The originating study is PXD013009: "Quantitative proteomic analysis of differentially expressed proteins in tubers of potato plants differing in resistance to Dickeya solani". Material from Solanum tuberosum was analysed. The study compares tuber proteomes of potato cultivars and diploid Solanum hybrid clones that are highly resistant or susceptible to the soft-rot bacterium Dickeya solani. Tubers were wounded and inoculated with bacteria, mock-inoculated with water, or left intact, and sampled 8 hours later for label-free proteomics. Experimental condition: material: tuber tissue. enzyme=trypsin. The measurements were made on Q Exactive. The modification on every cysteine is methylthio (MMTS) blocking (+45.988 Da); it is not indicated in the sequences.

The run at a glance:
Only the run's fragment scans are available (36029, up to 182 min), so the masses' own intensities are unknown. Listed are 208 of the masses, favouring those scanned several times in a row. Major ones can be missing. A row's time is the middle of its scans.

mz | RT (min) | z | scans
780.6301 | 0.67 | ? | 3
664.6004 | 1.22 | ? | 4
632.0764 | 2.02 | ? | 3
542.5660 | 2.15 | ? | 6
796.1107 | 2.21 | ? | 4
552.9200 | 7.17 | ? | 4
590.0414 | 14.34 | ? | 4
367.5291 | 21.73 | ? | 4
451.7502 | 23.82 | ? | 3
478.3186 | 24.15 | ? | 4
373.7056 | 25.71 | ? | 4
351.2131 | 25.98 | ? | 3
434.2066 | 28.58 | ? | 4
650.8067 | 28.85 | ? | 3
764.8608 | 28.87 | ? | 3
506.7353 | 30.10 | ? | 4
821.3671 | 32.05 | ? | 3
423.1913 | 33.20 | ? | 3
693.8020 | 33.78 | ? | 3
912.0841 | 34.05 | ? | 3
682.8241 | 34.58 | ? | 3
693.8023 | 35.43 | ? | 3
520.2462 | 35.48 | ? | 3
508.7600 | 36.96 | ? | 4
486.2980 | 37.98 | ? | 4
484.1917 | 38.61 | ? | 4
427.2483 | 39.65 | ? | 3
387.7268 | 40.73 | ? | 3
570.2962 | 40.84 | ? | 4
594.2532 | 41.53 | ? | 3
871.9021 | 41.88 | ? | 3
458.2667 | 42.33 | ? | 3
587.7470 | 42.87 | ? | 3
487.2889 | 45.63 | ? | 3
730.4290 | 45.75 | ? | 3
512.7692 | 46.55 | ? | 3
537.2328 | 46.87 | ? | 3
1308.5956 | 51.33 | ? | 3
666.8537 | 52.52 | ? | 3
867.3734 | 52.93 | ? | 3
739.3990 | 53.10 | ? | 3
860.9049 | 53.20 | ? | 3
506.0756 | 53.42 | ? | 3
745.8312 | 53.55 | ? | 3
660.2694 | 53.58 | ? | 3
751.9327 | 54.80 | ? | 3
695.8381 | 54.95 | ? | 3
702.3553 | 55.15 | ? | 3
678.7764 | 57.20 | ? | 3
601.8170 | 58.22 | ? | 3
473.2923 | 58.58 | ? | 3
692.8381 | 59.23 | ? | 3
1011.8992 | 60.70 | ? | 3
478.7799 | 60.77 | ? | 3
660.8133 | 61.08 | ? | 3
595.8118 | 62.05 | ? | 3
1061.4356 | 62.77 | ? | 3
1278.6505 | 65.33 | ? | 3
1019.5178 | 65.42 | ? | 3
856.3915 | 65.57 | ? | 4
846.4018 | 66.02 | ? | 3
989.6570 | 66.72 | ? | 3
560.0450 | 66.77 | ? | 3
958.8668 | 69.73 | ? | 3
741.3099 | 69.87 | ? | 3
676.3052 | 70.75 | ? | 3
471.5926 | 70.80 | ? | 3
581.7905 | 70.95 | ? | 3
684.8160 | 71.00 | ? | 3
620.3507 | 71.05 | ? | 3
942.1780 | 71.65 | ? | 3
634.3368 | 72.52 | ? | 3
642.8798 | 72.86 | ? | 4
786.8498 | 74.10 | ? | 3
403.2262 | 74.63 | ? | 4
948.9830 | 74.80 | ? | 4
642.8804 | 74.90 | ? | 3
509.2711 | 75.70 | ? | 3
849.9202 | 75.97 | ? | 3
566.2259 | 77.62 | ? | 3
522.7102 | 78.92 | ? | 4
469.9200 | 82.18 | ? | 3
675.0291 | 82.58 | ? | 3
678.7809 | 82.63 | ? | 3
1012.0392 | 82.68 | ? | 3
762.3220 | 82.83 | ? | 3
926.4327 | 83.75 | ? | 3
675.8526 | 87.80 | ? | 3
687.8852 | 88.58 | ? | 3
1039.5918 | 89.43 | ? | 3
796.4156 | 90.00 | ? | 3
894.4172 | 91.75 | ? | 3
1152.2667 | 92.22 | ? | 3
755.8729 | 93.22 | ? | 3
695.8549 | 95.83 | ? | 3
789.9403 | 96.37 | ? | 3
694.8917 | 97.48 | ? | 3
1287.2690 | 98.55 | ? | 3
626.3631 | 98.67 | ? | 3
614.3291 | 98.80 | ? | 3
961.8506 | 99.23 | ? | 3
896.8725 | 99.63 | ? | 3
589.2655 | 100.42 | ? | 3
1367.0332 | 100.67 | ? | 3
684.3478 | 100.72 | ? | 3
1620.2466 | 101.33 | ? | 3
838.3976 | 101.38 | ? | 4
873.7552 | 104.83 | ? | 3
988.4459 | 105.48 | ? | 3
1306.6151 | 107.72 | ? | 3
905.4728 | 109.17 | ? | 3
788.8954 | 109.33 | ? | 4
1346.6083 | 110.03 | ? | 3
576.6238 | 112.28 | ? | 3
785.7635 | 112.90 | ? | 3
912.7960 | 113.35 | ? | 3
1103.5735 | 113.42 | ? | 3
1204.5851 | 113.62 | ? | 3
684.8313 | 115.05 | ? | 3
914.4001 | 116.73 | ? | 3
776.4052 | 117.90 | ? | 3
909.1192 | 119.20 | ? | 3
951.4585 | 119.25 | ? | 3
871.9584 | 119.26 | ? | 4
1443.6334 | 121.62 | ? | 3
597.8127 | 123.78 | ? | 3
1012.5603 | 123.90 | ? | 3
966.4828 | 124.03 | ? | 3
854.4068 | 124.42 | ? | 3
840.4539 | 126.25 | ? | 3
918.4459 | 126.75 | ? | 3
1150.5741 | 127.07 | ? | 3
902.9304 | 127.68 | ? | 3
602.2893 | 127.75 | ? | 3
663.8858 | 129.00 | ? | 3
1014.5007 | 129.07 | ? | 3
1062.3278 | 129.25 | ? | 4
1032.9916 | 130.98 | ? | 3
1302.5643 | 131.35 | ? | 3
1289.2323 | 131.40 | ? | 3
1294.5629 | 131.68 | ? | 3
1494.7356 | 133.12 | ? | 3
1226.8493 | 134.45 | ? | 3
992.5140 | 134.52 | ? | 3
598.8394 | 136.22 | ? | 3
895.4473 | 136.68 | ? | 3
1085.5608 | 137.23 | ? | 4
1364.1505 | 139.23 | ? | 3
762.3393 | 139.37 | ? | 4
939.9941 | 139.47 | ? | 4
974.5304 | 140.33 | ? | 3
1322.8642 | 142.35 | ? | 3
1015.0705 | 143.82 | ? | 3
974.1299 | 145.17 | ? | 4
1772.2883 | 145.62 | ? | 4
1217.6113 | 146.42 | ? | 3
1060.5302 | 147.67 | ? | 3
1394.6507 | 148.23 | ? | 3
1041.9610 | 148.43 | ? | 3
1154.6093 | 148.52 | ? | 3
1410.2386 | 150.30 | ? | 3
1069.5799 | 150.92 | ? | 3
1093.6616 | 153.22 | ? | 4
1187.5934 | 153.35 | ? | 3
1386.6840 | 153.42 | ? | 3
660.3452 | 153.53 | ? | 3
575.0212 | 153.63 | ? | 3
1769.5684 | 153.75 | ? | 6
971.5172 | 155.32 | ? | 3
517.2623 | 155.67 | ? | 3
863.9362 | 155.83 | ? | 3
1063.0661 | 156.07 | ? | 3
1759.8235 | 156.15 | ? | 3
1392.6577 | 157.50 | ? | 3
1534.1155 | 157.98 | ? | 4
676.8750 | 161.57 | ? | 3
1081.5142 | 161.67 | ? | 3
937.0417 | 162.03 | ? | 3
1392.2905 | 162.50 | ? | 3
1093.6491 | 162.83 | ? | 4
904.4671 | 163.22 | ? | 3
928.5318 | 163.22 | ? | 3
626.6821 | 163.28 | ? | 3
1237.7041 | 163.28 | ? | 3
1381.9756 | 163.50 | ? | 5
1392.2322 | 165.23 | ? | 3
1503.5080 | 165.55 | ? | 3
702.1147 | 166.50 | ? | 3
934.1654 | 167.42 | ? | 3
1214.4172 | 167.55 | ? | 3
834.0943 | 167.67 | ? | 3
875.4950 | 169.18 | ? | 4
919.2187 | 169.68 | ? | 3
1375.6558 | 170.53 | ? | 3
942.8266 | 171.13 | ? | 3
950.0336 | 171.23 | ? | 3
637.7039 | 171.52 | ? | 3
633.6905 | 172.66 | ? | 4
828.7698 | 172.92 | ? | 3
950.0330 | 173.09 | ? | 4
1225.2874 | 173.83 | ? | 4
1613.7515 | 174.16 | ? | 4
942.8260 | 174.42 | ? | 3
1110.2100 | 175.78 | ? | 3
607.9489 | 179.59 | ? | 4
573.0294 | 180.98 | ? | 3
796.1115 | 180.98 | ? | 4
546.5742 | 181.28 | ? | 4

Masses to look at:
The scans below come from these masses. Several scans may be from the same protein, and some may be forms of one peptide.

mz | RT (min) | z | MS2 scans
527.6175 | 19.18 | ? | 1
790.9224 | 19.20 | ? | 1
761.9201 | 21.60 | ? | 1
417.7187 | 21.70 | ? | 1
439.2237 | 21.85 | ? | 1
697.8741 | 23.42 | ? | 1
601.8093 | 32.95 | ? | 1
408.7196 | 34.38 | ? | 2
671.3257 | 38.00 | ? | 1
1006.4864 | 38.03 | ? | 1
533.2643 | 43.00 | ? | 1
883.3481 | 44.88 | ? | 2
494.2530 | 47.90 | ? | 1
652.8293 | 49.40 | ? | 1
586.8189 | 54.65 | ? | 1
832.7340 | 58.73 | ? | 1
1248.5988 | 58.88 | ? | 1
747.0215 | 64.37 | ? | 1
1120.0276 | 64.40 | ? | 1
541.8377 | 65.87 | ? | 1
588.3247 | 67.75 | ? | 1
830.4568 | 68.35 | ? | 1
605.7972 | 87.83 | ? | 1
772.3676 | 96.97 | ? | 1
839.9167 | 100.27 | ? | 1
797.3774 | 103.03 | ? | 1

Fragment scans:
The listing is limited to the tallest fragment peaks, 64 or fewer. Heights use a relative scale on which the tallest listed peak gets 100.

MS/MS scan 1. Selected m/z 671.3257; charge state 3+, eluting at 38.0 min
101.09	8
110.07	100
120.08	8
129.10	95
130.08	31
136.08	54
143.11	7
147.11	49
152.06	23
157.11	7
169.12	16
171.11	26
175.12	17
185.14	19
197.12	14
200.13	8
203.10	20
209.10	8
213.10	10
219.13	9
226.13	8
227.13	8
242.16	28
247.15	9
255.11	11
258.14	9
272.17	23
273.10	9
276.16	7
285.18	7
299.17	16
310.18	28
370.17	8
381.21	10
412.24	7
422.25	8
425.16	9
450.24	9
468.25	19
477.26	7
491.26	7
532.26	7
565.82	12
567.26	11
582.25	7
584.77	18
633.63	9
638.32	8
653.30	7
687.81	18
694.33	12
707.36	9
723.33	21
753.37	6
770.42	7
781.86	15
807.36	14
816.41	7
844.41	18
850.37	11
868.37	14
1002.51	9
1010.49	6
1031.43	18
Potential peptides:
1. LGAAHSGLHHYDDAVSAYK, secure, 99%
Source protein: STI1 domain-containing protein (KY290_035441, A0ABQ7U7W9)
Fragment annotation: 110.07 = imm. H, 129.10 = y1-H2O, 130.08 = y1-NH3, 136.08 = imm. Y, 147.11 = y1, 171.11 = b2, 209.10 = internal AH, 310.18 = y2, 422.25 = a5, 450.24 = b5, 468.25 = y4, 491.26 = b10^2+, 584.77 = y10^2+, 633.63 = y18^3+, 653.30 = y11^2+, 687.81 = b13^2+, 723.33 = b14^2+, 753.37 = y7, 781.86 = y14^2+

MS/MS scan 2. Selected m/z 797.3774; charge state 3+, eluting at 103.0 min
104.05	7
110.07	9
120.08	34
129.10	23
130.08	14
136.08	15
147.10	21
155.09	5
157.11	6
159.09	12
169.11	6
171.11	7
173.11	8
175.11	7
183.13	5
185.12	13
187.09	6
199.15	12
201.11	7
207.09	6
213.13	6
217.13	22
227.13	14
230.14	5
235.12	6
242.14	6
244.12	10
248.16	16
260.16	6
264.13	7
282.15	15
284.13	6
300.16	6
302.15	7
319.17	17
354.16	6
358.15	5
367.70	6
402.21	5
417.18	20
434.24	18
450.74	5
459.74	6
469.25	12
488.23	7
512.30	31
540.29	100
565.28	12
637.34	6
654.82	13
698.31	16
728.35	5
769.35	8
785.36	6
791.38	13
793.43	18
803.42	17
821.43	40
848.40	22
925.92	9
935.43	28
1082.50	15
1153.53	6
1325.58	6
Potential peptides:
1. SRGPAAPPSPFGDAFSGPEMWTK, secure, 99%
Source protein: STI1 domain-containing protein (KY290_035441, A0ABQ7U7W9)
Fragment annotation: 104.05 = imm. M, 120.08 = imm. F, 159.09 = imm. W, 248.16 = y2, 264.13 = internal PPS-H2O, 282.15 = internal PPS, 284.13 = b3-NH3, 302.15 = internal PFG, 319.17 = b7^2+, 367.70 = b8^2+, 402.21 = b9-H2O^2+, 417.18 = internal PFGD, 434.24 = y3, 450.74 = b10-H2O^2+, 459.74 = b10^2+, 469.25 = b5, 512.30 = a6, 540.29 = b6, 565.28 = y4, 637.34 = b7, 654.82 = b14^2+, 728.35 = b15^2+, 785.36 = y14^2+, 791.38 = y6, 793.43 = a9, 803.42 = b9-H2O, 821.43 = b9, 848.40 = y7, 925.92 = y17^2+, 935.43 = y8, 1082.50 = y9, 1153.53 = y10, 1325.58 = y12

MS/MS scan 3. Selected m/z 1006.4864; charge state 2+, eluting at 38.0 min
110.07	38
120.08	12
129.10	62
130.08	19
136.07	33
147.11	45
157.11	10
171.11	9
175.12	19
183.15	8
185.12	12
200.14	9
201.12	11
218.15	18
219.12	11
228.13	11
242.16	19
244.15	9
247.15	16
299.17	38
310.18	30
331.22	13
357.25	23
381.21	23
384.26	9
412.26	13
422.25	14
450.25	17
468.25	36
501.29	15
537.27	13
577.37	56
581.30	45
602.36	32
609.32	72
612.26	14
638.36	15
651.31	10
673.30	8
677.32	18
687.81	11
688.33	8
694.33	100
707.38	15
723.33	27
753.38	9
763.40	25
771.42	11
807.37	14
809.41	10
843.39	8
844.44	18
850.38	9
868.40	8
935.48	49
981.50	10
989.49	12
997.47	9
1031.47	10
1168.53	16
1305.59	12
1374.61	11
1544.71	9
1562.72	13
Same neutral mass as scan 1, at another charge and at about the same time. Recurring here: scan 1's b2, b5, b13^2+, b14^2+, y1, y2, y4 and y7.
Potential peptides:
1. LGAAHSGLHHYDDAVSAYK, secure, 99%
Source protein: STI1 domain-containing protein (KY290_035441, A0ABQ7U7W9)
Fragment annotation: 110.07 = imm. H, 129.10 = y1-H2O, 130.08 = y1-NH3, 136.07 = imm. Y, 147.11 = y1, 171.11 = b2, 310.18 = y2, 381.21 = y3, 422.25 = a5, 450.25 = b5, 468.25 = y4, 537.27 = b6, 638.36 = y6, 687.81 = b13^2+, 707.38 = b8, 723.33 = b14^2+, 753.38 = y7, 807.37 = b16-H2O^2+, 844.44 = b9, 850.38 = y15^2+, 868.40 = y8, 981.50 = b10, 997.47 = p-H2O^2+, 1031.47 = y9, 1168.53 = y10, 1305.59 = y11, 1374.61 = b13, 1544.71 = b15, 1562.72 = y14

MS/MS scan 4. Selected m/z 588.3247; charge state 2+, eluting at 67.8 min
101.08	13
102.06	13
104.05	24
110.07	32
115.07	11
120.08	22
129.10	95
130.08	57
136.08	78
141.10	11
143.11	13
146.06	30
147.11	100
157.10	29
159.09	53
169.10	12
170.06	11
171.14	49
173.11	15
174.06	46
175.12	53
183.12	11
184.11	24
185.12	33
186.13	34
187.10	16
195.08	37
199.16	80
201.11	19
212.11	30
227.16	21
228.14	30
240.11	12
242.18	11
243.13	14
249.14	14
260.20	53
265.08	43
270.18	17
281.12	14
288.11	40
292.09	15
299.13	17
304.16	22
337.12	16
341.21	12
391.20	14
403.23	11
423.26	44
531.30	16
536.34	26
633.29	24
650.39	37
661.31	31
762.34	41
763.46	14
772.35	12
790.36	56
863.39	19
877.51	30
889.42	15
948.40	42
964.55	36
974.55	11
Potential peptides:
1. NPSNLNLYLK, secure, 99%
Source protein: STI1 domain-containing protein (KY290_035441, A0ABQ7U7W9)
Fragment annotation: 129.10 = y1-H2O, 136.08 = imm. Y, 147.11 = y1, 184.11 = a2, 195.08 = b2-NH3, 212.11 = b2, 260.20 = y2, 281.12 = b3-H2O, 299.13 = b3, 391.20 = internal NLY, 423.26 = y3, 531.30 = y9^2+, 536.34 = y4, 650.39 = y5, 763.46 = y6, 877.51 = y7, 964.55 = y8

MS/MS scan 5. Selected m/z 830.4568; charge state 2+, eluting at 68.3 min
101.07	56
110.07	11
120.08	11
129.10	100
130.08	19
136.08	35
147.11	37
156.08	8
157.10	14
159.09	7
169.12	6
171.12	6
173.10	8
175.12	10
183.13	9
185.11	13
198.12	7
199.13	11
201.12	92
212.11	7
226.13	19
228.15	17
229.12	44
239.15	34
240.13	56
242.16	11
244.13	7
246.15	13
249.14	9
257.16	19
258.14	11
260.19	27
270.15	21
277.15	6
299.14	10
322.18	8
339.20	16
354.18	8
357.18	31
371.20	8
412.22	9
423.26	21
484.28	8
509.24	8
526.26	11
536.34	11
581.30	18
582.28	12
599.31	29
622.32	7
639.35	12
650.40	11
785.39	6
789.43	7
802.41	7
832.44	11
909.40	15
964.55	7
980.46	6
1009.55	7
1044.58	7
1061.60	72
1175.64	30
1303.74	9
Compared with scan 4, the neutral mass is about 484.26 Da heavier. Shared peaks include that scan's y1, y3 and y8.
Potential peptides:
1. DIQKNPSNLNLYLK, secure, 99%
Source protein: STI1 domain-containing protein (KY290_035441, A0ABQ7U7W9)
Fragment annotation: 129.10 = y1-H2O, 136.08 = imm. Y, 147.11 = y1, 201.12 = a2, 229.12 = b2, 299.14 = internal NPS, 357.18 = b3, 371.20 = internal QKN, 412.22 = internal PSNL, 423.26 = y3, 526.26 = internal PSNLN, 581.30 = b5-H2O, 582.28 = b5-NH3, 599.31 = b5, 639.35 = internal PSNLNL, 964.55 = y8, 1044.58 = y9-NH3, 1061.60 = y9, 1175.64 = y10, 1303.74 = y11

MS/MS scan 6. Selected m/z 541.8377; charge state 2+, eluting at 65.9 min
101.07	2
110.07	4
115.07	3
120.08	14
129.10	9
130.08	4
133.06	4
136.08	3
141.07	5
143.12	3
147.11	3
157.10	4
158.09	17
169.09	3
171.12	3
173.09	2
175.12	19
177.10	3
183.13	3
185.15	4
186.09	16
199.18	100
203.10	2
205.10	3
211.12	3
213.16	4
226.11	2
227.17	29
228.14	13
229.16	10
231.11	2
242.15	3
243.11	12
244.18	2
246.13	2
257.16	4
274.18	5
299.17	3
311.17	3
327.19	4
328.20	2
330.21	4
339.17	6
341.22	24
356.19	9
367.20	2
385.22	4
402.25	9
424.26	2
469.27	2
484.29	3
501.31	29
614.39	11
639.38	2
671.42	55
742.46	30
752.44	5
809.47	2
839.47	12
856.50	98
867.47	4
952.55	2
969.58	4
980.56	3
Potential peptides:
1. LINAGIVQVR, secure, 99%
Source protein: STI1 domain-containing protein (KY290_035441, A0ABQ7U7W9)
Fragment annotation: 101.07 = imm. Q, 158.09 = y1-NH3, 175.12 = y1, 186.09 = internal NA, 199.18 = a2, 213.16 = internal IV, 227.17 = b2, 228.14 = internal IN, 242.15 = internal AGI, 257.16 = y2-NH3, 299.17 = internal INA, 341.22 = b3, 356.19 = internal INAG, 385.22 = y3-NH3, 402.25 = y3, 469.27 = b5, 484.29 = y4-NH3, 501.31 = y4, 614.39 = y5, 671.42 = y6, 742.46 = y7, 839.47 = y8-NH3, 856.50 = y8, 952.55 = y9-NH3, 969.58 = y9

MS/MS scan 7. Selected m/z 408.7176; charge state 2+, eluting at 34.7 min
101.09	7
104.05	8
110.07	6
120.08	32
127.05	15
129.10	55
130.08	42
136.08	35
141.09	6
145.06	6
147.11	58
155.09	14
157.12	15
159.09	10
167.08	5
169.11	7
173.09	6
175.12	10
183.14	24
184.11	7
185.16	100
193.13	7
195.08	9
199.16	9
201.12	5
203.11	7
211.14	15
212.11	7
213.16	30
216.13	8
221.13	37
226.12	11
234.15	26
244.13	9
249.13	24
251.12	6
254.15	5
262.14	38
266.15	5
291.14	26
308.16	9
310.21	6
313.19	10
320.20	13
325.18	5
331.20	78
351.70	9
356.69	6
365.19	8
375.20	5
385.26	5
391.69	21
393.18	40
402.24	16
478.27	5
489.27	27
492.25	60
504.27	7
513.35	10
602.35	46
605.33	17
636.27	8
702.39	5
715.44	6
Potential peptides:
1. NPLVMDK, secure, 99%
Source protein: STI1 domain-containing protein (KY290_035441, A0ABQ7U7W9)
Fragment annotation: 104.05 = imm. M, 129.10 = y1-H2O, 147.11 = y1, 184.11 = a2, 195.08 = b2-NH3, 244.13 = y2-H2O, 262.14 = y2, 308.16 = b3-NH3, 351.70 = y6^2+, 393.18 = y3, 492.25 = y4, 605.33 = y5, 702.39 = y6
Likely also present: VIISAPSK, charge 2, m/z 407.76; its peaks: 213.16 = b2, 234.15 = y2, 331.20 = y3, 402.24 = y4, 489.27 = y5, 602.35 = y6, 715.44 = y7

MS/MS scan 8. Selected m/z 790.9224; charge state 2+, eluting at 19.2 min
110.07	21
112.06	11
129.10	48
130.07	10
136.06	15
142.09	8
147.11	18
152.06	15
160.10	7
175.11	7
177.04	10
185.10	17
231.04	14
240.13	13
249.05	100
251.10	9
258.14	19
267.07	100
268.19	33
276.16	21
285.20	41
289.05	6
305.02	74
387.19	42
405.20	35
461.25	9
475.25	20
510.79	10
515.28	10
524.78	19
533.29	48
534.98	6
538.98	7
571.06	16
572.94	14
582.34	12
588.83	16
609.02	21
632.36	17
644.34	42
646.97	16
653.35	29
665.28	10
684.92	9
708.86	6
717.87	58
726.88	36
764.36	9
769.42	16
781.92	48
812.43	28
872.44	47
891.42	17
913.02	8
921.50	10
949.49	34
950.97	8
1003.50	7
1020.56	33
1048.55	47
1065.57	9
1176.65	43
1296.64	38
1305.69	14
Potential peptides:
1. KRPAETEHVKEEK, secure, 99%
Source protein: STI1 domain-containing protein (KY290_035441, A0ABQ7U7W9)
Fragment annotation: 110.07 = imm. H, 129.10 = y1-H2O, 258.14 = y2-H2O, 276.16 = y2, 285.20 = b2, 387.19 = y3-H2O, 405.20 = y3, 475.25 = b8^2+, 515.28 = y4-H2O, 524.78 = b9^2+, 533.29 = y4, 582.34 = b5, 588.83 = b10^2+, 632.36 = y5, 644.34 = b11-H2O^2+, 653.35 = b11^2+, 708.86 = b12-H2O^2+, 717.87 = b12^2+, 726.88 = y12^2+, 769.42 = y6, 781.92 = p-H2O^2+, 812.43 = b7, 949.49 = b8, 1020.56 = a9, 1048.55 = b9, 1176.65 = b10, 1296.64 = y11, 1305.69 = b11

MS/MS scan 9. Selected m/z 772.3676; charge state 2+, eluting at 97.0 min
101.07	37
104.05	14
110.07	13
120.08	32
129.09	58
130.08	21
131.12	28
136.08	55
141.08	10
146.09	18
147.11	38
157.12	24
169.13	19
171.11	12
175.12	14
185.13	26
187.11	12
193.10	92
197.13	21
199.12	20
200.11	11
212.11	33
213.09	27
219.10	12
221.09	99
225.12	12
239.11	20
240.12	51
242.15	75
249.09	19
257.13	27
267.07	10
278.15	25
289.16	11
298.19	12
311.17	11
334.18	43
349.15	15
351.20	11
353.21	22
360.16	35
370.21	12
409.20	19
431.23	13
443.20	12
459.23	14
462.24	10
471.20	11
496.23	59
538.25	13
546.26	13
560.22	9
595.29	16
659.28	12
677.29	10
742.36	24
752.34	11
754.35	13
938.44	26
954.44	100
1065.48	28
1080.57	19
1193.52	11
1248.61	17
Potential peptides:
1. GYLQQPDFVSMMK, secure, 99%
Source protein: STI1 domain-containing protein (KY290_035441, A0ABQ7U7W9)
Fragment annotation: 104.05 = imm. M, 120.08 = imm. F, 130.08 = y1-NH3, 136.08 = imm. Y, 147.11 = y1, 187.11 = internal VS, 193.10 = a2, 221.09 = b2, 242.15 = internal LQ, 257.13 = internal QQ, 278.15 = y2, 334.18 = b3, 360.16 = internal PDF, 370.21 = internal LQQ, 409.20 = y3, 459.23 = internal PDFV, 462.24 = b4, 496.23 = y4, 546.26 = internal PDFVS, 595.29 = y5, 677.29 = internal PDFVSM, 742.36 = y6, 954.44 = y8, 1065.48 = y9-NH3, 1193.52 = y10-NH3

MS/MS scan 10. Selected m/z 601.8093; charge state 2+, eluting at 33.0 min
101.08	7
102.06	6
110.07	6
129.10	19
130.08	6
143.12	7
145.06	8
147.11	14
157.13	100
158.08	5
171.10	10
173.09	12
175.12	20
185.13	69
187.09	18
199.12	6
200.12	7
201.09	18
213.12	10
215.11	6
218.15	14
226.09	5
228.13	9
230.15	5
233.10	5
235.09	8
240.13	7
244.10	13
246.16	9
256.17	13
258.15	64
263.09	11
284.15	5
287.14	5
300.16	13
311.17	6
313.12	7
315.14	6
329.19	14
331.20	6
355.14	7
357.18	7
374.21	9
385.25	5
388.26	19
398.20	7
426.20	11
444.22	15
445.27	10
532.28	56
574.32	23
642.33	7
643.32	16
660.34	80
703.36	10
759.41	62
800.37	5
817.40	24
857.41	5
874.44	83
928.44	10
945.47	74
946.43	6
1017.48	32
Potential peptides:
1. SGLADVQSAQAR, secure, 99%
Source protein: STI1 domain-containing protein (KY290_035441, A0ABQ7U7W9)
Fragment annotation: 145.06 = b2, 157.13 = internal LA-CO, 175.12 = y1, 185.13 = internal LA, 228.13 = internal VQ, 230.15 = a3, 240.13 = b3-H2O, 246.16 = y2, 258.15 = b3, 287.14 = internal QSA, 300.16 = internal LAD, 311.17 = b4-H2O, 329.19 = b4, 357.18 = internal GLAD, 374.21 = y3, 426.20 = b5-H2O, 532.28 = y5, 642.33 = y6-H2O, 643.32 = y6-NH3, 660.34 = y6, 759.41 = y7, 857.41 = y8-NH3, 874.44 = y8, 928.44 = y9-NH3, 945.47 = y9

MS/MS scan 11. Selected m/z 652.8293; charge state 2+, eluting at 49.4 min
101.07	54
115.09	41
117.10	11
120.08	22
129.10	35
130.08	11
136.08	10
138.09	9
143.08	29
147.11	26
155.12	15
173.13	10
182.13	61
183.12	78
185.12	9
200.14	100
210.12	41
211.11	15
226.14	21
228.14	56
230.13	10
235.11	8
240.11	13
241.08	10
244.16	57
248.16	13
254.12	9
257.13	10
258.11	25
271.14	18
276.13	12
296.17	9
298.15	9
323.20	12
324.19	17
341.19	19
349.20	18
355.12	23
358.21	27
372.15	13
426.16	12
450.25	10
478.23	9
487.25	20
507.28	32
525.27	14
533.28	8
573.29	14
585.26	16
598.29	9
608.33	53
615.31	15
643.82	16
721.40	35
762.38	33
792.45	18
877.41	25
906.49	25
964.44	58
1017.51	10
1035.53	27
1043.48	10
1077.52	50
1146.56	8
Potential peptides:
1. QVLSDFQENPK, secure, 99%
Source protein: STI1 domain-containing protein (KY290_035441, A0ABQ7U7W9)
Fragment annotation: 120.08 = imm. F, 147.11 = y1, 200.14 = a2, 210.12 = b2-H2O, 211.11 = b2-NH3, 228.14 = b2, 276.13 = internal FQ, 358.21 = y3, 372.15 = internal QEN, 487.25 = y4, 525.27 = b5-H2O, 598.29 = y5-NH3, 615.31 = y5, 643.82 = p-H2O^2+, 762.38 = y6, 877.41 = y7, 964.44 = y8, 1043.48 = b9-H2O, 1077.52 = y9

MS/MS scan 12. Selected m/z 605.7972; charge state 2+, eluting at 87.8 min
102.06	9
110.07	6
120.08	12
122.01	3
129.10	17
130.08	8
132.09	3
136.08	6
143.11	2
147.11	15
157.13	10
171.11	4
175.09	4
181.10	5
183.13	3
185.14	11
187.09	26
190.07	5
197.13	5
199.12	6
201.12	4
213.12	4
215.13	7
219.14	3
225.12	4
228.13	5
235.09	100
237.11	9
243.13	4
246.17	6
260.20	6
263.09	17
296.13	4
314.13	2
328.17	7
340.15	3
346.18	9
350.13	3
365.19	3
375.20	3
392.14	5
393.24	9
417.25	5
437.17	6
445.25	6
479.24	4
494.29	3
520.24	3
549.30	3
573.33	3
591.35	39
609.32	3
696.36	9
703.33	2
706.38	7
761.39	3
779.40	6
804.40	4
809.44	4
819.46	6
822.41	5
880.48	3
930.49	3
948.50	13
Potential peptides:
1. CIELDPTFVK, secure, 99%
Source protein: STI1 domain-containing protein (KY290_035441, A0ABQ7U7W9)
Fragment annotation: 120.08 = imm. F, 122.01 = a1, 147.11 = y1, 225.12 = internal IE-H2O, 235.09 = a2, 243.13 = internal IE, 263.09 = b2, 314.13 = internal DPT, 328.17 = internal PTF-H2O, 346.18 = internal PTF, 445.25 = internal PTFV, 494.29 = y4, 591.35 = y5, 706.38 = y6, 819.46 = y7, 930.49 = y8-H2O, 948.50 = y8

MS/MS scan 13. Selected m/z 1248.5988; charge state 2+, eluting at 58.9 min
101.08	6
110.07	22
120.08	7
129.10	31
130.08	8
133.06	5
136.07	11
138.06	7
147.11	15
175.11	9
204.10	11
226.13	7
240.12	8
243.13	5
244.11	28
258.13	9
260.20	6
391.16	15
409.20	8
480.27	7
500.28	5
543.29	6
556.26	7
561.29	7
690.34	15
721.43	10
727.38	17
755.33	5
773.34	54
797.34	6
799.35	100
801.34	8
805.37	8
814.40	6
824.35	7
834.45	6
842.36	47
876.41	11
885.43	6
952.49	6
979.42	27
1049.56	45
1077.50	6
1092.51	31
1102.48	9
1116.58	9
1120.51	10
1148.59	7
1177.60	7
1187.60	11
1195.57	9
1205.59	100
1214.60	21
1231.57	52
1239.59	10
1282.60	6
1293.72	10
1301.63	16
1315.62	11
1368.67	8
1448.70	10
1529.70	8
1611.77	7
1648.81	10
Potential peptides:
1. KELEQQEYFSPQIADEEREK, secure, 99%
Source protein: STI1 domain-containing protein (KY290_035441, A0ABQ7U7W9)
Fragment annotation: 120.08 = imm. F, 129.10 = y1-H2O, 136.07 = imm. Y, 147.11 = y1, 500.28 = b4, 543.29 = y4-H2O, 561.29 = y4, 690.34 = y5, 805.37 = y6, 876.41 = y7, 885.43 = b7, 1195.57 = b9, 1214.60 = y10, 1239.59 = p-H2O^2+, 1282.60 = b10, 1301.63 = y11, 1448.70 = y12, 1611.77 = y13

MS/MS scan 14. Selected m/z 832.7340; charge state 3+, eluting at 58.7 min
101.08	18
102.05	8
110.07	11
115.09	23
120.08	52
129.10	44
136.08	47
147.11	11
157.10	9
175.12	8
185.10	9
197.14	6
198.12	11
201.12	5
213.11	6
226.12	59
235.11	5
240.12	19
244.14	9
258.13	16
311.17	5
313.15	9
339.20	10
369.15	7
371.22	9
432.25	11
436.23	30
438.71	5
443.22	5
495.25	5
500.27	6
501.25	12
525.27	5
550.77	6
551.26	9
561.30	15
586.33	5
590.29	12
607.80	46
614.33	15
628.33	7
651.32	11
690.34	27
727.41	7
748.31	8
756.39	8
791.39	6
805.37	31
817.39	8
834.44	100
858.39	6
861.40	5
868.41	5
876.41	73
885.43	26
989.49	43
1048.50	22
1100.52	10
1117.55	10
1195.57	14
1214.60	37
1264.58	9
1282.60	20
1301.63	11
Same neutral mass as scan 13, at another charge and at about the same time. Recurring here: scan 13's b9, b10, y4, y5, y6, y7, y10 and y11.
Potential peptides:
1. KELEQQEYFSPQIADEEREK, secure, 99%
Source protein: STI1 domain-containing protein (KY290_035441, A0ABQ7U7W9)
Fragment annotation: 102.05 = imm. E, 120.08 = imm. F, 136.08 = imm. Y, 198.12 = internal PQ-CO, 226.12 = internal PQ, 235.11 = internal FS, 313.15 = internal SPQ, 339.20 = internal PQI, 432.25 = y3, 438.71 = y7^2+, 443.22 = b7^2+, 495.25 = y8^2+, 500.27 = b4, 525.27 = internal PQIAD, 550.77 = y9-NH3^2+, 561.30 = y4, 607.80 = y10^2+, 628.33 = b5, 651.32 = y11^2+, 690.34 = y5, 756.39 = b6, 805.37 = y6, 858.39 = y7-H2O, 868.41 = b7-NH3, 876.41 = y7, 885.43 = b7, 989.49 = y8, 1048.50 = b8, 1100.52 = y9-NH3, 1117.55 = y9, 1195.57 = b9, 1214.60 = y10, 1264.58 = b10-H2O, 1282.60 = b10, 1301.63 = y11

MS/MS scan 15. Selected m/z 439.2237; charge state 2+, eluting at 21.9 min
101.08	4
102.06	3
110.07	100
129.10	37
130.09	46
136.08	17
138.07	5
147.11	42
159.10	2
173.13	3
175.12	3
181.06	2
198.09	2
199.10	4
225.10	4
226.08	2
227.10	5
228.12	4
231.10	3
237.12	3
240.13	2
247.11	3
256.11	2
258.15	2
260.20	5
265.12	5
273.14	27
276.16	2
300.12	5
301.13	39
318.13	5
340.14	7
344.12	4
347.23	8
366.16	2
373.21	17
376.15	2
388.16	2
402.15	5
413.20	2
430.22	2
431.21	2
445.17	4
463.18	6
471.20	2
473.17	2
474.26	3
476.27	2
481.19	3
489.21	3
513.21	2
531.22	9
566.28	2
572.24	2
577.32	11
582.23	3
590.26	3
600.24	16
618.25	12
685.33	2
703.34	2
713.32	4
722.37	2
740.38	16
Potential peptides:
1. HYTESIK, secure, 99%
Source protein: STI1 domain-containing protein (KY290_035441, A0ABQ7U7W9)
Fragment annotation: 110.07 = imm. H, 129.10 = y1-H2O, 130.09 = y1-NH3, 136.08 = imm. Y, 147.11 = y1, 231.10 = internal TE, 237.12 = internal YT-CO, 247.11 = internal YT-H2O, 260.20 = y2, 265.12 = internal YT, 273.14 = a2, 300.12 = internal TES-H2O, 301.13 = b2, 318.13 = internal TES, 347.23 = y3, 430.22 = p-H2O^2+, 476.27 = y4, 481.19 = internal YTES, 513.21 = b4-H2O, 531.22 = b4, 577.32 = y5, 590.26 = a5, 600.24 = b5-H2O, 618.25 = b5, 713.32 = b6-H2O, 722.37 = y6-H2O, 740.38 = y6

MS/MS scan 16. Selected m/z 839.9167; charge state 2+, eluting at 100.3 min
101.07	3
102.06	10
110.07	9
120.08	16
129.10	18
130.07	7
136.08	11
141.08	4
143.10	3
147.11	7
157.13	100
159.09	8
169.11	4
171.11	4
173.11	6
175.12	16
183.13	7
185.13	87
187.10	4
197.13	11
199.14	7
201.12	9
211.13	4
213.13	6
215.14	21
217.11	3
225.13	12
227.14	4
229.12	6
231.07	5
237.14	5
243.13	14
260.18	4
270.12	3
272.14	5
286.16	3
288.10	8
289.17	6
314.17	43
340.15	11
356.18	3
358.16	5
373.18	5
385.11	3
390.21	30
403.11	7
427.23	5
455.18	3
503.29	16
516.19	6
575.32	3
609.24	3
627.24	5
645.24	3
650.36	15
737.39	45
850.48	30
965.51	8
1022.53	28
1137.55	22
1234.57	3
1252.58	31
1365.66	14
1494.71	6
Potential peptides:
1. AIELDDGDISFITNR, secure, 99%
Source protein: STI1 domain-containing protein (KY290_035441, A0ABQ7U7W9)
Fragment annotation: 102.06 = imm. E, 120.08 = imm. F, 157.13 = a2, 175.12 = y1, 185.13 = b2, 197.13 = internal IT-H2O, 215.14 = internal IT, 229.12 = internal LD, 243.13 = internal IE, 314.17 = b3, 340.15 = internal ELD-H2O, 358.16 = internal ELD, 373.18 = y3-NH3, 390.21 = y3, 403.11 = internal DDGD, 503.29 = y4, 650.36 = y5, 737.39 = y6, 850.48 = y7, 965.51 = y8, 1022.53 = y9, 1137.55 = y10, 1234.57 = y11-H2O, 1252.58 = y11, 1365.66 = y12, 1494.71 = y13

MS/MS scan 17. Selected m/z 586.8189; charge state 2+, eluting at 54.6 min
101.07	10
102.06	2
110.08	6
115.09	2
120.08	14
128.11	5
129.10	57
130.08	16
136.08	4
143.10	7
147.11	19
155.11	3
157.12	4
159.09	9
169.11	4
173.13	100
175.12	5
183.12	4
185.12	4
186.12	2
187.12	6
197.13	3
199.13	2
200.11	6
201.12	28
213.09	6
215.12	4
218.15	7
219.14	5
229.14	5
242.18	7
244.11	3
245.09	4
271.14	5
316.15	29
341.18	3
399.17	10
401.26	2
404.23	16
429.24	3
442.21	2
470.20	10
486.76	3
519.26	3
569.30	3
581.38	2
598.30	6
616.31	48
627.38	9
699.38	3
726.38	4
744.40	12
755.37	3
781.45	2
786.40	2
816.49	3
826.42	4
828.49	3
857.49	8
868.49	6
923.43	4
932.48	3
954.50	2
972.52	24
Potential peptides:
1. TVDLKPDWAK, secure, 99%
Source protein: STI1 domain-containing protein (KY290_035441, A0ABQ7U7W9)
Fragment annotation: 129.10 = y1-H2O, 147.11 = y1, 159.09 = imm. W, 173.13 = a2, 201.12 = b2, 218.15 = y2, 316.15 = b3, 399.17 = internal PDW, 404.23 = y3, 429.24 = b4, 470.20 = internal PDWA, 486.76 = y8^2+, 519.26 = y4, 598.30 = y5-H2O, 616.31 = y5, 744.40 = y6, 857.49 = y7, 954.50 = y8-H2O, 972.52 = y8

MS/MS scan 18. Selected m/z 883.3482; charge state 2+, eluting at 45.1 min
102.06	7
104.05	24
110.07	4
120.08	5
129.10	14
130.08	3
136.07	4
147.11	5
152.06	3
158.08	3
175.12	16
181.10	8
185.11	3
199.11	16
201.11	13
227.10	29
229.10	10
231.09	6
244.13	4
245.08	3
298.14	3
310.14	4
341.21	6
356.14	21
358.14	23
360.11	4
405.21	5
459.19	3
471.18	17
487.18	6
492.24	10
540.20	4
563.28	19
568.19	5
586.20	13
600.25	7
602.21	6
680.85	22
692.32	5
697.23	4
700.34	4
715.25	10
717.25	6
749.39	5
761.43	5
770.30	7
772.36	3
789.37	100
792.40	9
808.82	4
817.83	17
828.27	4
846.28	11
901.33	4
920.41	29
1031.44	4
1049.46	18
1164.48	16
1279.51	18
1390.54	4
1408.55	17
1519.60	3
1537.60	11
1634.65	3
Potential peptides:
1. MPEEDDEMPEASTER, secure, 99%
Source protein: STI1 domain-containing protein (KY290_035441, A0ABQ7U7W9)
Fragment annotation: 102.06 = imm. E, 104.05 = imm. M, 175.12 = y1, 199.11 = internal PE-CO, 201.11 = a2, 227.10 = internal PE, 229.10 = b2, 245.08 = internal ED, 356.14 = internal PEE, 358.14 = b3, 360.11 = internal EDD, 405.21 = y3, 459.19 = a4, 487.18 = b4, 492.24 = y4, 563.28 = y5, 586.20 = internal PEEDD, 602.21 = b5, 692.32 = y6, 717.25 = b6, 789.37 = y7, 808.82 = y14-H2O^2+, 817.83 = y14^2+, 828.27 = b7-H2O, 846.28 = b7, 920.41 = y8, 1031.44 = y9-H2O, 1049.46 = y9, 1164.48 = y10, 1279.51 = y11, 1390.54 = y12-H2O, 1408.55 = y12, 1519.60 = y13-H2O, 1537.60 = y13, 1634.65 = y14

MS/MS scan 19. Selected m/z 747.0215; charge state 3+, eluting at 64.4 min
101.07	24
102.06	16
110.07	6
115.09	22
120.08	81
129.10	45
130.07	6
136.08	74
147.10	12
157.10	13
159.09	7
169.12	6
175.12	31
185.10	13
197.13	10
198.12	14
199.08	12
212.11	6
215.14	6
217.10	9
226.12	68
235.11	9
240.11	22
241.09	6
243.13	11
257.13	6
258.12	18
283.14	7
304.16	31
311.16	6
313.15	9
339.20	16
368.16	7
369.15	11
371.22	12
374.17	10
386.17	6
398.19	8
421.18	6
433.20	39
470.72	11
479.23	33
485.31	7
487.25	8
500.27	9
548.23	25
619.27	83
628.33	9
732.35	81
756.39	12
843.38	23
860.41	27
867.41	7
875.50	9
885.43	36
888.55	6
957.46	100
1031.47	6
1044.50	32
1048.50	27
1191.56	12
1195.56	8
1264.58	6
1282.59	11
Compared with scan 14, the neutral mass is about 257.14 Da lighter. The peaks in common include scan 14's b4, b5, b6, b7, b8, b9 and b10. Moved by the same mass: scan 14's y3 to 175.12 (y1 here), y4 to 304.16 (y2 here), y5 to 433.20 (y3 here), y6 to 548.23 (y4 here), y7 to 619.27 (y5 here).
Potential peptides:
1. KELEQQEYFSPQIADEER, secure, 99%
Source protein: STI1 domain-containing protein (KY290_035441, A0ABQ7U7W9)
Fragment annotation: 102.06 = imm. E, 120.08 = imm. F, 136.08 = imm. Y, 175.12 = y1, 198.12 = internal PQ-CO, 215.14 = internal EL-CO, 226.12 = internal PQ, 243.13 = internal EL, 304.16 = y2, 313.15 = internal SPQ, 433.20 = y3, 470.72 = y8-NH3^2+, 479.23 = y8^2+, 500.27 = b4, 548.23 = y4, 619.27 = y5, 628.33 = b5, 732.35 = y6, 756.39 = b6, 843.38 = y7-NH3, 860.41 = y7, 867.41 = b7-H2O, 885.43 = b7, 957.46 = y8, 1031.47 = b8-NH3, 1044.50 = y9, 1048.50 = b8, 1191.56 = y10, 1195.56 = b9, 1264.58 = b10-H2O, 1282.59 = b10

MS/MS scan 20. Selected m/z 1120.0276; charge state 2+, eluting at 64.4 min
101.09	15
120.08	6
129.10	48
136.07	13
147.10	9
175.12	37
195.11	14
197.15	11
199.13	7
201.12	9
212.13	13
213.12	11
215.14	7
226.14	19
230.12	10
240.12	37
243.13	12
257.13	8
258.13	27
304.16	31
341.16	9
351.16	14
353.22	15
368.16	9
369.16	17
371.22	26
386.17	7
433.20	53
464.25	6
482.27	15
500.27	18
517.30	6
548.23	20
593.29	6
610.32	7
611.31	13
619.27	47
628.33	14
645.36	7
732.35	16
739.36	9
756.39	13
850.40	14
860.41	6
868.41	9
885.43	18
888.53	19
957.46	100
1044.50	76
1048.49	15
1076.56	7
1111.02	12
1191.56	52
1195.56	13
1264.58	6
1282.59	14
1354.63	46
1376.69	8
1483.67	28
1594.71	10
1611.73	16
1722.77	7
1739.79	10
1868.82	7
The same neutral mass as scan 19, in a different charge state and at about the same time. The peaks in common include scan 19's y3, y4, y5, y6, y7, y8, y9 and y10.
Potential peptides:
1. KELEQQEYFSPQIADEER, secure, 99%
Source protein: STI1 domain-containing protein (KY290_035441, A0ABQ7U7W9)
Fragment annotation: 120.08 = imm. F, 136.07 = imm. Y, 175.12 = y1, 215.14 = internal EL-CO, 243.13 = internal EL, 304.16 = y2, 353.22 = b3-H2O, 433.20 = y3, 482.27 = b4-H2O, 500.27 = b4, 548.23 = y4, 610.32 = b5-H2O, 611.31 = b5-NH3, 619.27 = y5, 628.33 = b5, 732.35 = y6, 739.36 = b6-NH3, 756.39 = b6, 860.41 = y7, 868.41 = b7-NH3, 885.43 = b7, 957.46 = y8, 1044.50 = y9, 1048.49 = b8, 1111.02 = p-H2O^2+, 1191.56 = y10, 1195.56 = b9, 1264.58 = b10-H2O, 1282.59 = b10, 1354.63 = y11, 1483.67 = y12, 1594.71 = y13-NH3, 1611.73 = y13, 1722.77 = y14-NH3, 1739.79 = y14, 1868.82 = y15

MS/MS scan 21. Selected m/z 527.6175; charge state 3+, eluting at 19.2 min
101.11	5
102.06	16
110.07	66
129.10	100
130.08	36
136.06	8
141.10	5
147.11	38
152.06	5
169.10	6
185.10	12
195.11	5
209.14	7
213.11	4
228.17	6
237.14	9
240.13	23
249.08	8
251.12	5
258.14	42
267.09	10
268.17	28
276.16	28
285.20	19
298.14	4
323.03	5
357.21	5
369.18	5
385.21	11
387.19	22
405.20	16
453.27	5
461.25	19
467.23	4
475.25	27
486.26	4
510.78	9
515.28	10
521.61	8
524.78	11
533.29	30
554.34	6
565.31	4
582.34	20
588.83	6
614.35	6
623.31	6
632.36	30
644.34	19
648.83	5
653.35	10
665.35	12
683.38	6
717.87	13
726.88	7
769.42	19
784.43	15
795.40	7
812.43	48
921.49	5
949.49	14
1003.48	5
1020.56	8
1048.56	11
The same neutral mass as scan 8, in a different charge state and at about the same time. The peaks in common include scan 8's b11^2+, b12^2+, y2, y3, y4, y5, y6 and y12^2+.
Potential peptides:
1. KRPAETEHVKEEK, secure, 99%
Source protein: STI1 domain-containing protein (KY290_035441, A0ABQ7U7W9)
Fragment annotation: 101.11 = a1, 110.07 = imm. H, 129.10 = y1-H2O, 130.08 = y1-NH3, 141.10 = internal PA-CO, 147.11 = y1, 169.10 = internal PA, 228.17 = internal VK, 237.14 = internal HV, 258.14 = y2-H2O, 268.17 = b2-NH3, 276.16 = y2, 285.20 = b2, 298.14 = internal PAE, 357.21 = internal VKE, 385.21 = y6^2+, 387.19 = y3-H2O, 405.20 = y3, 475.25 = b8^2+, 486.26 = internal VKEE, 515.28 = y4-H2O, 521.61 = p-H2O^3+, 524.78 = b9^2+, 533.29 = y4, 554.34 = a5, 565.31 = b5-NH3, 582.34 = b5, 588.83 = b10^2+, 614.35 = y5-H2O, 632.36 = y5, 644.34 = b11-H2O^2+, 648.83 = y11^2+, 653.35 = b11^2+, 683.38 = b6, 717.87 = b12^2+, 726.88 = y12^2+, 769.42 = y6, 784.43 = a7, 795.40 = b7-NH3, 812.43 = b7, 921.49 = a8, 949.49 = b8, 1020.56 = a9, 1048.56 = b9

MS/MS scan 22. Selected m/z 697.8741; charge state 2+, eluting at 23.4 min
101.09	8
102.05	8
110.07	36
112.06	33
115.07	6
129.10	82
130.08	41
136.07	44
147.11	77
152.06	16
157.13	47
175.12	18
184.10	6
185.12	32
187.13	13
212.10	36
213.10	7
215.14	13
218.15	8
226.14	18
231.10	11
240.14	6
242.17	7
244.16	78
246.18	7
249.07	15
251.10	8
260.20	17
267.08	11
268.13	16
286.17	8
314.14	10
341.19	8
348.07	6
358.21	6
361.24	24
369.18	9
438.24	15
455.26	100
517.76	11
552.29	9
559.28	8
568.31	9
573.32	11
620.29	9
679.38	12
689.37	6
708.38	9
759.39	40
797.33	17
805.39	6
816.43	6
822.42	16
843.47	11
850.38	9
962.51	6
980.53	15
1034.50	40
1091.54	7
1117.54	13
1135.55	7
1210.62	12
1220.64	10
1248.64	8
Potential peptides:
1. ALTEHRNPDTLK, secure, 99%
Source protein: STI1 domain-containing protein (KY290_035441, A0ABQ7U7W9)
Fragment annotation: 102.05 = imm. E, 110.07 = imm. H, 129.10 = y1-H2O, 130.08 = y1-NH3, 147.11 = y1, 260.20 = y2, 314.14 = internal PDT, 361.24 = y3, 517.76 = b9^2+, 559.28 = b10-H2O^2+, 573.32 = y5, 708.38 = b6, 822.42 = b7, 843.47 = y7, 962.51 = y8-H2O, 980.53 = y8, 1034.50 = b9, 1117.54 = b10-H2O, 1135.55 = b10, 1210.62 = y10, 1220.64 = a11, 1248.64 = b11

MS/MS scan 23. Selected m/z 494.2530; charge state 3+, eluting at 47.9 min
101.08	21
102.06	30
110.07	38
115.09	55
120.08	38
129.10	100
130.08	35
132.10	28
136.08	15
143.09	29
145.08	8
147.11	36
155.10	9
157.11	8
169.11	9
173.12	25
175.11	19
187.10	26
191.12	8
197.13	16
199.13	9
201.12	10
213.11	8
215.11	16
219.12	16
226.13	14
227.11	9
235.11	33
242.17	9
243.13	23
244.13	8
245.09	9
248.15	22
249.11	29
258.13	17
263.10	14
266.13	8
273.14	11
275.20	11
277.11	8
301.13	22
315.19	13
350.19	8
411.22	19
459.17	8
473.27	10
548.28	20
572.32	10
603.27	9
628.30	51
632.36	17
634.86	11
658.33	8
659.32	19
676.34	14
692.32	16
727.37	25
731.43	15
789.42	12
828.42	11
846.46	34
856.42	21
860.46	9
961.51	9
Potential peptides:
1. KDFETAIQHYTK, secure, 99%
Source protein: STI1 domain-containing protein (KY290_035441, A0ABQ7U7W9)
Fragment annotation: 110.07 = imm. H, 120.08 = imm. F, 129.10 = y1-H2O, 130.08 = y1-NH3, 136.08 = imm. Y, 147.11 = y1, 244.13 = b2, 266.13 = y4-NH3^2+, 548.28 = y4, 603.27 = b5-H2O, 658.33 = y5-H2O, 659.32 = y5-NH3, 676.34 = y5, 692.32 = b6, 789.42 = y6, 860.46 = y7, 961.51 = y8

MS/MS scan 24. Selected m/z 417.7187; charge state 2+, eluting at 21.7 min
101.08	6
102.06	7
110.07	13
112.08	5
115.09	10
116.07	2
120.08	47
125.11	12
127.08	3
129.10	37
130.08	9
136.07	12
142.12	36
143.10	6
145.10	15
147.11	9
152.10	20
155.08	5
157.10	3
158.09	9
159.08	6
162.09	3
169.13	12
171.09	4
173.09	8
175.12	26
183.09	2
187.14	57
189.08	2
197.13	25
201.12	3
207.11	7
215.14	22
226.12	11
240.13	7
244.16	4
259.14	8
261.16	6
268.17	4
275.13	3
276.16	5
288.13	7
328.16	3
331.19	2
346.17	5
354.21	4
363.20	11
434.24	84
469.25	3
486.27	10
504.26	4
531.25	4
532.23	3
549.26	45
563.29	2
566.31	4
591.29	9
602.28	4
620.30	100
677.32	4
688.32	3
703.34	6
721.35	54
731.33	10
Potential peptides:
1. LTADASTR, secure, 99%
Source protein: STI1 domain-containing protein (KY290_035441, A0ABQ7U7W9)
Fragment annotation: 145.10 = internal TA-CO, 158.09 = y1-NH3, 173.09 = internal TA, 175.12 = y1, 197.13 = b2-H2O, 215.14 = b2, 259.14 = y2-NH3, 268.17 = b3-H2O, 346.17 = y3-NH3, 363.20 = y3, 434.24 = y4, 531.25 = y5-H2O, 532.23 = y5-NH3, 549.26 = y5, 602.28 = y6-H2O, 620.30 = y6, 703.34 = y7-H2O, 721.35 = y7

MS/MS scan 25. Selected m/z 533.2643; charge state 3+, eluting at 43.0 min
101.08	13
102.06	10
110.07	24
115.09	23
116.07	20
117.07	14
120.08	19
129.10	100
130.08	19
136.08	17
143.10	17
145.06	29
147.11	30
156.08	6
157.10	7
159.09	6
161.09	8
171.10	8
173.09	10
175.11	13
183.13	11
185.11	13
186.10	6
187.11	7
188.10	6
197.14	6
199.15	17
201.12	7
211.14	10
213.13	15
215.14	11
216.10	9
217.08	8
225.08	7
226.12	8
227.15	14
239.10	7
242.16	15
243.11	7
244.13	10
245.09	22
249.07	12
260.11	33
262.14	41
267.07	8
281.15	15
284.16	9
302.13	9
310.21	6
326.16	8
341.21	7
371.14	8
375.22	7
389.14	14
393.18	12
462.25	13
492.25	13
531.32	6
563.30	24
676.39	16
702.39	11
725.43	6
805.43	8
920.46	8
Against scan 7, the neutral mass is about 781.35 Da heavier. Shared peaks include that scan's y1, y2, y3, y4 and y6.
Potential peptides:
1. AAQDHMKNPLVMDK, probable, 90%
Source protein: STI1 domain-containing protein (KY290_035441, A0ABQ7U7W9)
Fragment annotation: 110.07 = imm. H, 115.09 = a2, 129.10 = y1-H2O, 147.11 = y1, 262.14 = y2, 393.18 = y3, 492.25 = y4, 702.39 = y6

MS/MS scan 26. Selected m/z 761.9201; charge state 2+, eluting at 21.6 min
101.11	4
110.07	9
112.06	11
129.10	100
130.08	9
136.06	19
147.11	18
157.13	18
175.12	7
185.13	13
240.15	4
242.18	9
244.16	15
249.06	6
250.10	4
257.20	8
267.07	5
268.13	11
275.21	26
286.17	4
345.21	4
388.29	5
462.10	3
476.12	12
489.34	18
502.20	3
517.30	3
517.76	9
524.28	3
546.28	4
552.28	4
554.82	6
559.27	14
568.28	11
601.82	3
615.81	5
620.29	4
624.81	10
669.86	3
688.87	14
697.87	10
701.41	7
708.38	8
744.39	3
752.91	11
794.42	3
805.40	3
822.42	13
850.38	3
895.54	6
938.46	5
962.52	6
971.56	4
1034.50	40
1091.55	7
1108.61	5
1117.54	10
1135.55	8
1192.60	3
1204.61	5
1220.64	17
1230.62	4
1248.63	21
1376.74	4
Compared with scan 22, the neutral mass is about 128.09 Da heavier. Shared peaks include that scan's b6, b7, b9, b9^2+, b10, b11 and y1. Shifted by that mass: scan 22's y2 to 388.29 (y3 here), y3 to 489.34 (y4 here), y7 to 971.56 (y8 here), y8 to 1108.61 (y9 here).
Potential peptides:
1. ALTEHRNPDTLKK, secure, 99%
Source protein: STI1 domain-containing protein (KY290_035441, A0ABQ7U7W9)
Fragment annotation: 110.07 = imm. H, 129.10 = y1-H2O, 147.11 = y1, 157.13 = a2, 242.18 = internal LK, 257.20 = y2-H2O, 275.21 = y2, 286.17 = b3, 388.29 = y3, 489.34 = y4, 517.76 = b9^2+, 524.28 = a5, 552.28 = b5, 554.82 = y9^2+, 559.27 = b10-H2O^2+, 568.28 = b10^2+, 615.81 = b11-H2O^2+, 669.86 = y11^2+, 688.87 = b12^2+, 708.38 = b6, 752.91 = p-H2O^2+, 794.42 = a7, 805.40 = b7-NH3, 822.42 = b7, 971.56 = y8, 1034.50 = b9, 1108.61 = y9, 1117.54 = b10-H2O, 1135.55 = b10, 1220.64 = y10-NH3, 1230.62 = b11-H2O, 1248.63 = b11, 1376.74 = b12

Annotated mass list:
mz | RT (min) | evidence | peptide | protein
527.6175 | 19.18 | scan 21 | KRPAETEHVKEEK | STI1 domain-containing protein (A0ABQ7U7W9)
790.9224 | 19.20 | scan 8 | KRPAETEHVKEEK | STI1 domain-containing protein (A0ABQ7U7W9)
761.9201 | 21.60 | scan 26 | ALTEHRNPDTLKK | STI1 domain-containing protein (A0ABQ7U7W9)
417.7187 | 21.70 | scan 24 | LTADASTR | STI1 domain-containing protein (A0ABQ7U7W9)
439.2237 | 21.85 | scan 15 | HYTESIK | STI1 domain-containing protein (A0ABQ7U7W9)
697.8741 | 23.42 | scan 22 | ALTEHRNPDTLK | STI1 domain-containing protein (A0ABQ7U7W9)
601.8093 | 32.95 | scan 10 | SGLADVQSAQAR | STI1 domain-containing protein (A0ABQ7U7W9)
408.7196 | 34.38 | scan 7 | NPLVMDK | STI1 domain-containing protein (A0ABQ7U7W9)
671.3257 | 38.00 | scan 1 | LGAAHSGLHHYDDAVSAYK | STI1 domain-containing protein (A0ABQ7U7W9)
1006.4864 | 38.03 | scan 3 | LGAAHSGLHHYDDAVSAYK | STI1 domain-containing protein (A0ABQ7U7W9)
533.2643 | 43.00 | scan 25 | AAQDHMKNPLVMDK | STI1 domain-containing protein (A0ABQ7U7W9)
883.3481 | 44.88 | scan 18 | MPEEDDEMPEASTER | STI1 domain-containing protein (A0ABQ7U7W9)
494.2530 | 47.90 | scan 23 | KDFETAIQHYTK | STI1 domain-containing protein (A0ABQ7U7W9)
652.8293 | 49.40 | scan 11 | QVLSDFQENPK | STI1 domain-containing protein (A0ABQ7U7W9)
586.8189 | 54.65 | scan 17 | TVDLKPDWAK | STI1 domain-containing protein (A0ABQ7U7W9)
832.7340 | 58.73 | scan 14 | KELEQQEYFSPQIADEEREK | STI1 domain-containing protein (A0ABQ7U7W9)
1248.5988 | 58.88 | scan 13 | KELEQQEYFSPQIADEEREK | STI1 domain-containing protein (A0ABQ7U7W9)
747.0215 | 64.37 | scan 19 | KELEQQEYFSPQIADEER | STI1 domain-containing protein (A0ABQ7U7W9)
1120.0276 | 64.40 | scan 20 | KELEQQEYFSPQIADEER | STI1 domain-containing protein (A0ABQ7U7W9)
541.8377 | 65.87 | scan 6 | LINAGIVQVR | STI1 domain-containing protein (A0ABQ7U7W9)
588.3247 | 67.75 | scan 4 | NPSNLNLYLK | STI1 domain-containing protein (A0ABQ7U7W9)
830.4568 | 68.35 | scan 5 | DIQKNPSNLNLYLK | STI1 domain-containing protein (A0ABQ7U7W9)
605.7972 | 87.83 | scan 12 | CIELDPTFVK | STI1 domain-containing protein (A0ABQ7U7W9)
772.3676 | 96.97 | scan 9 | GYLQQPDFVSMMK | STI1 domain-containing protein (A0ABQ7U7W9)
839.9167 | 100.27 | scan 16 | AIELDDGDISFITNR | STI1 domain-containing protein (A0ABQ7U7W9)
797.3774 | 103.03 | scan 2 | SRGPAAPPSPFGDAFSGPEMWTK | STI1 domain-containing protein (A0ABQ7U7W9)

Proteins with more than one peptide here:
- Scans 1, 2, 3, 4, 5, 6, 7, 8, 9, 10, 11, 12, 13, 14, 15, 16, 17, 18, 19, 20, 21, 22, 23, 24, 25 and 26: 22 peptides of STI1 domain-containing protein (KY290_035441, A0ABQ7U7W9). These scans cover residues 62-71, 76-94, 108-177, 197-224, 265-291, 356-368, 377-396, 412-418, 450-459, 542-566 and 570-579 of its 579 residues.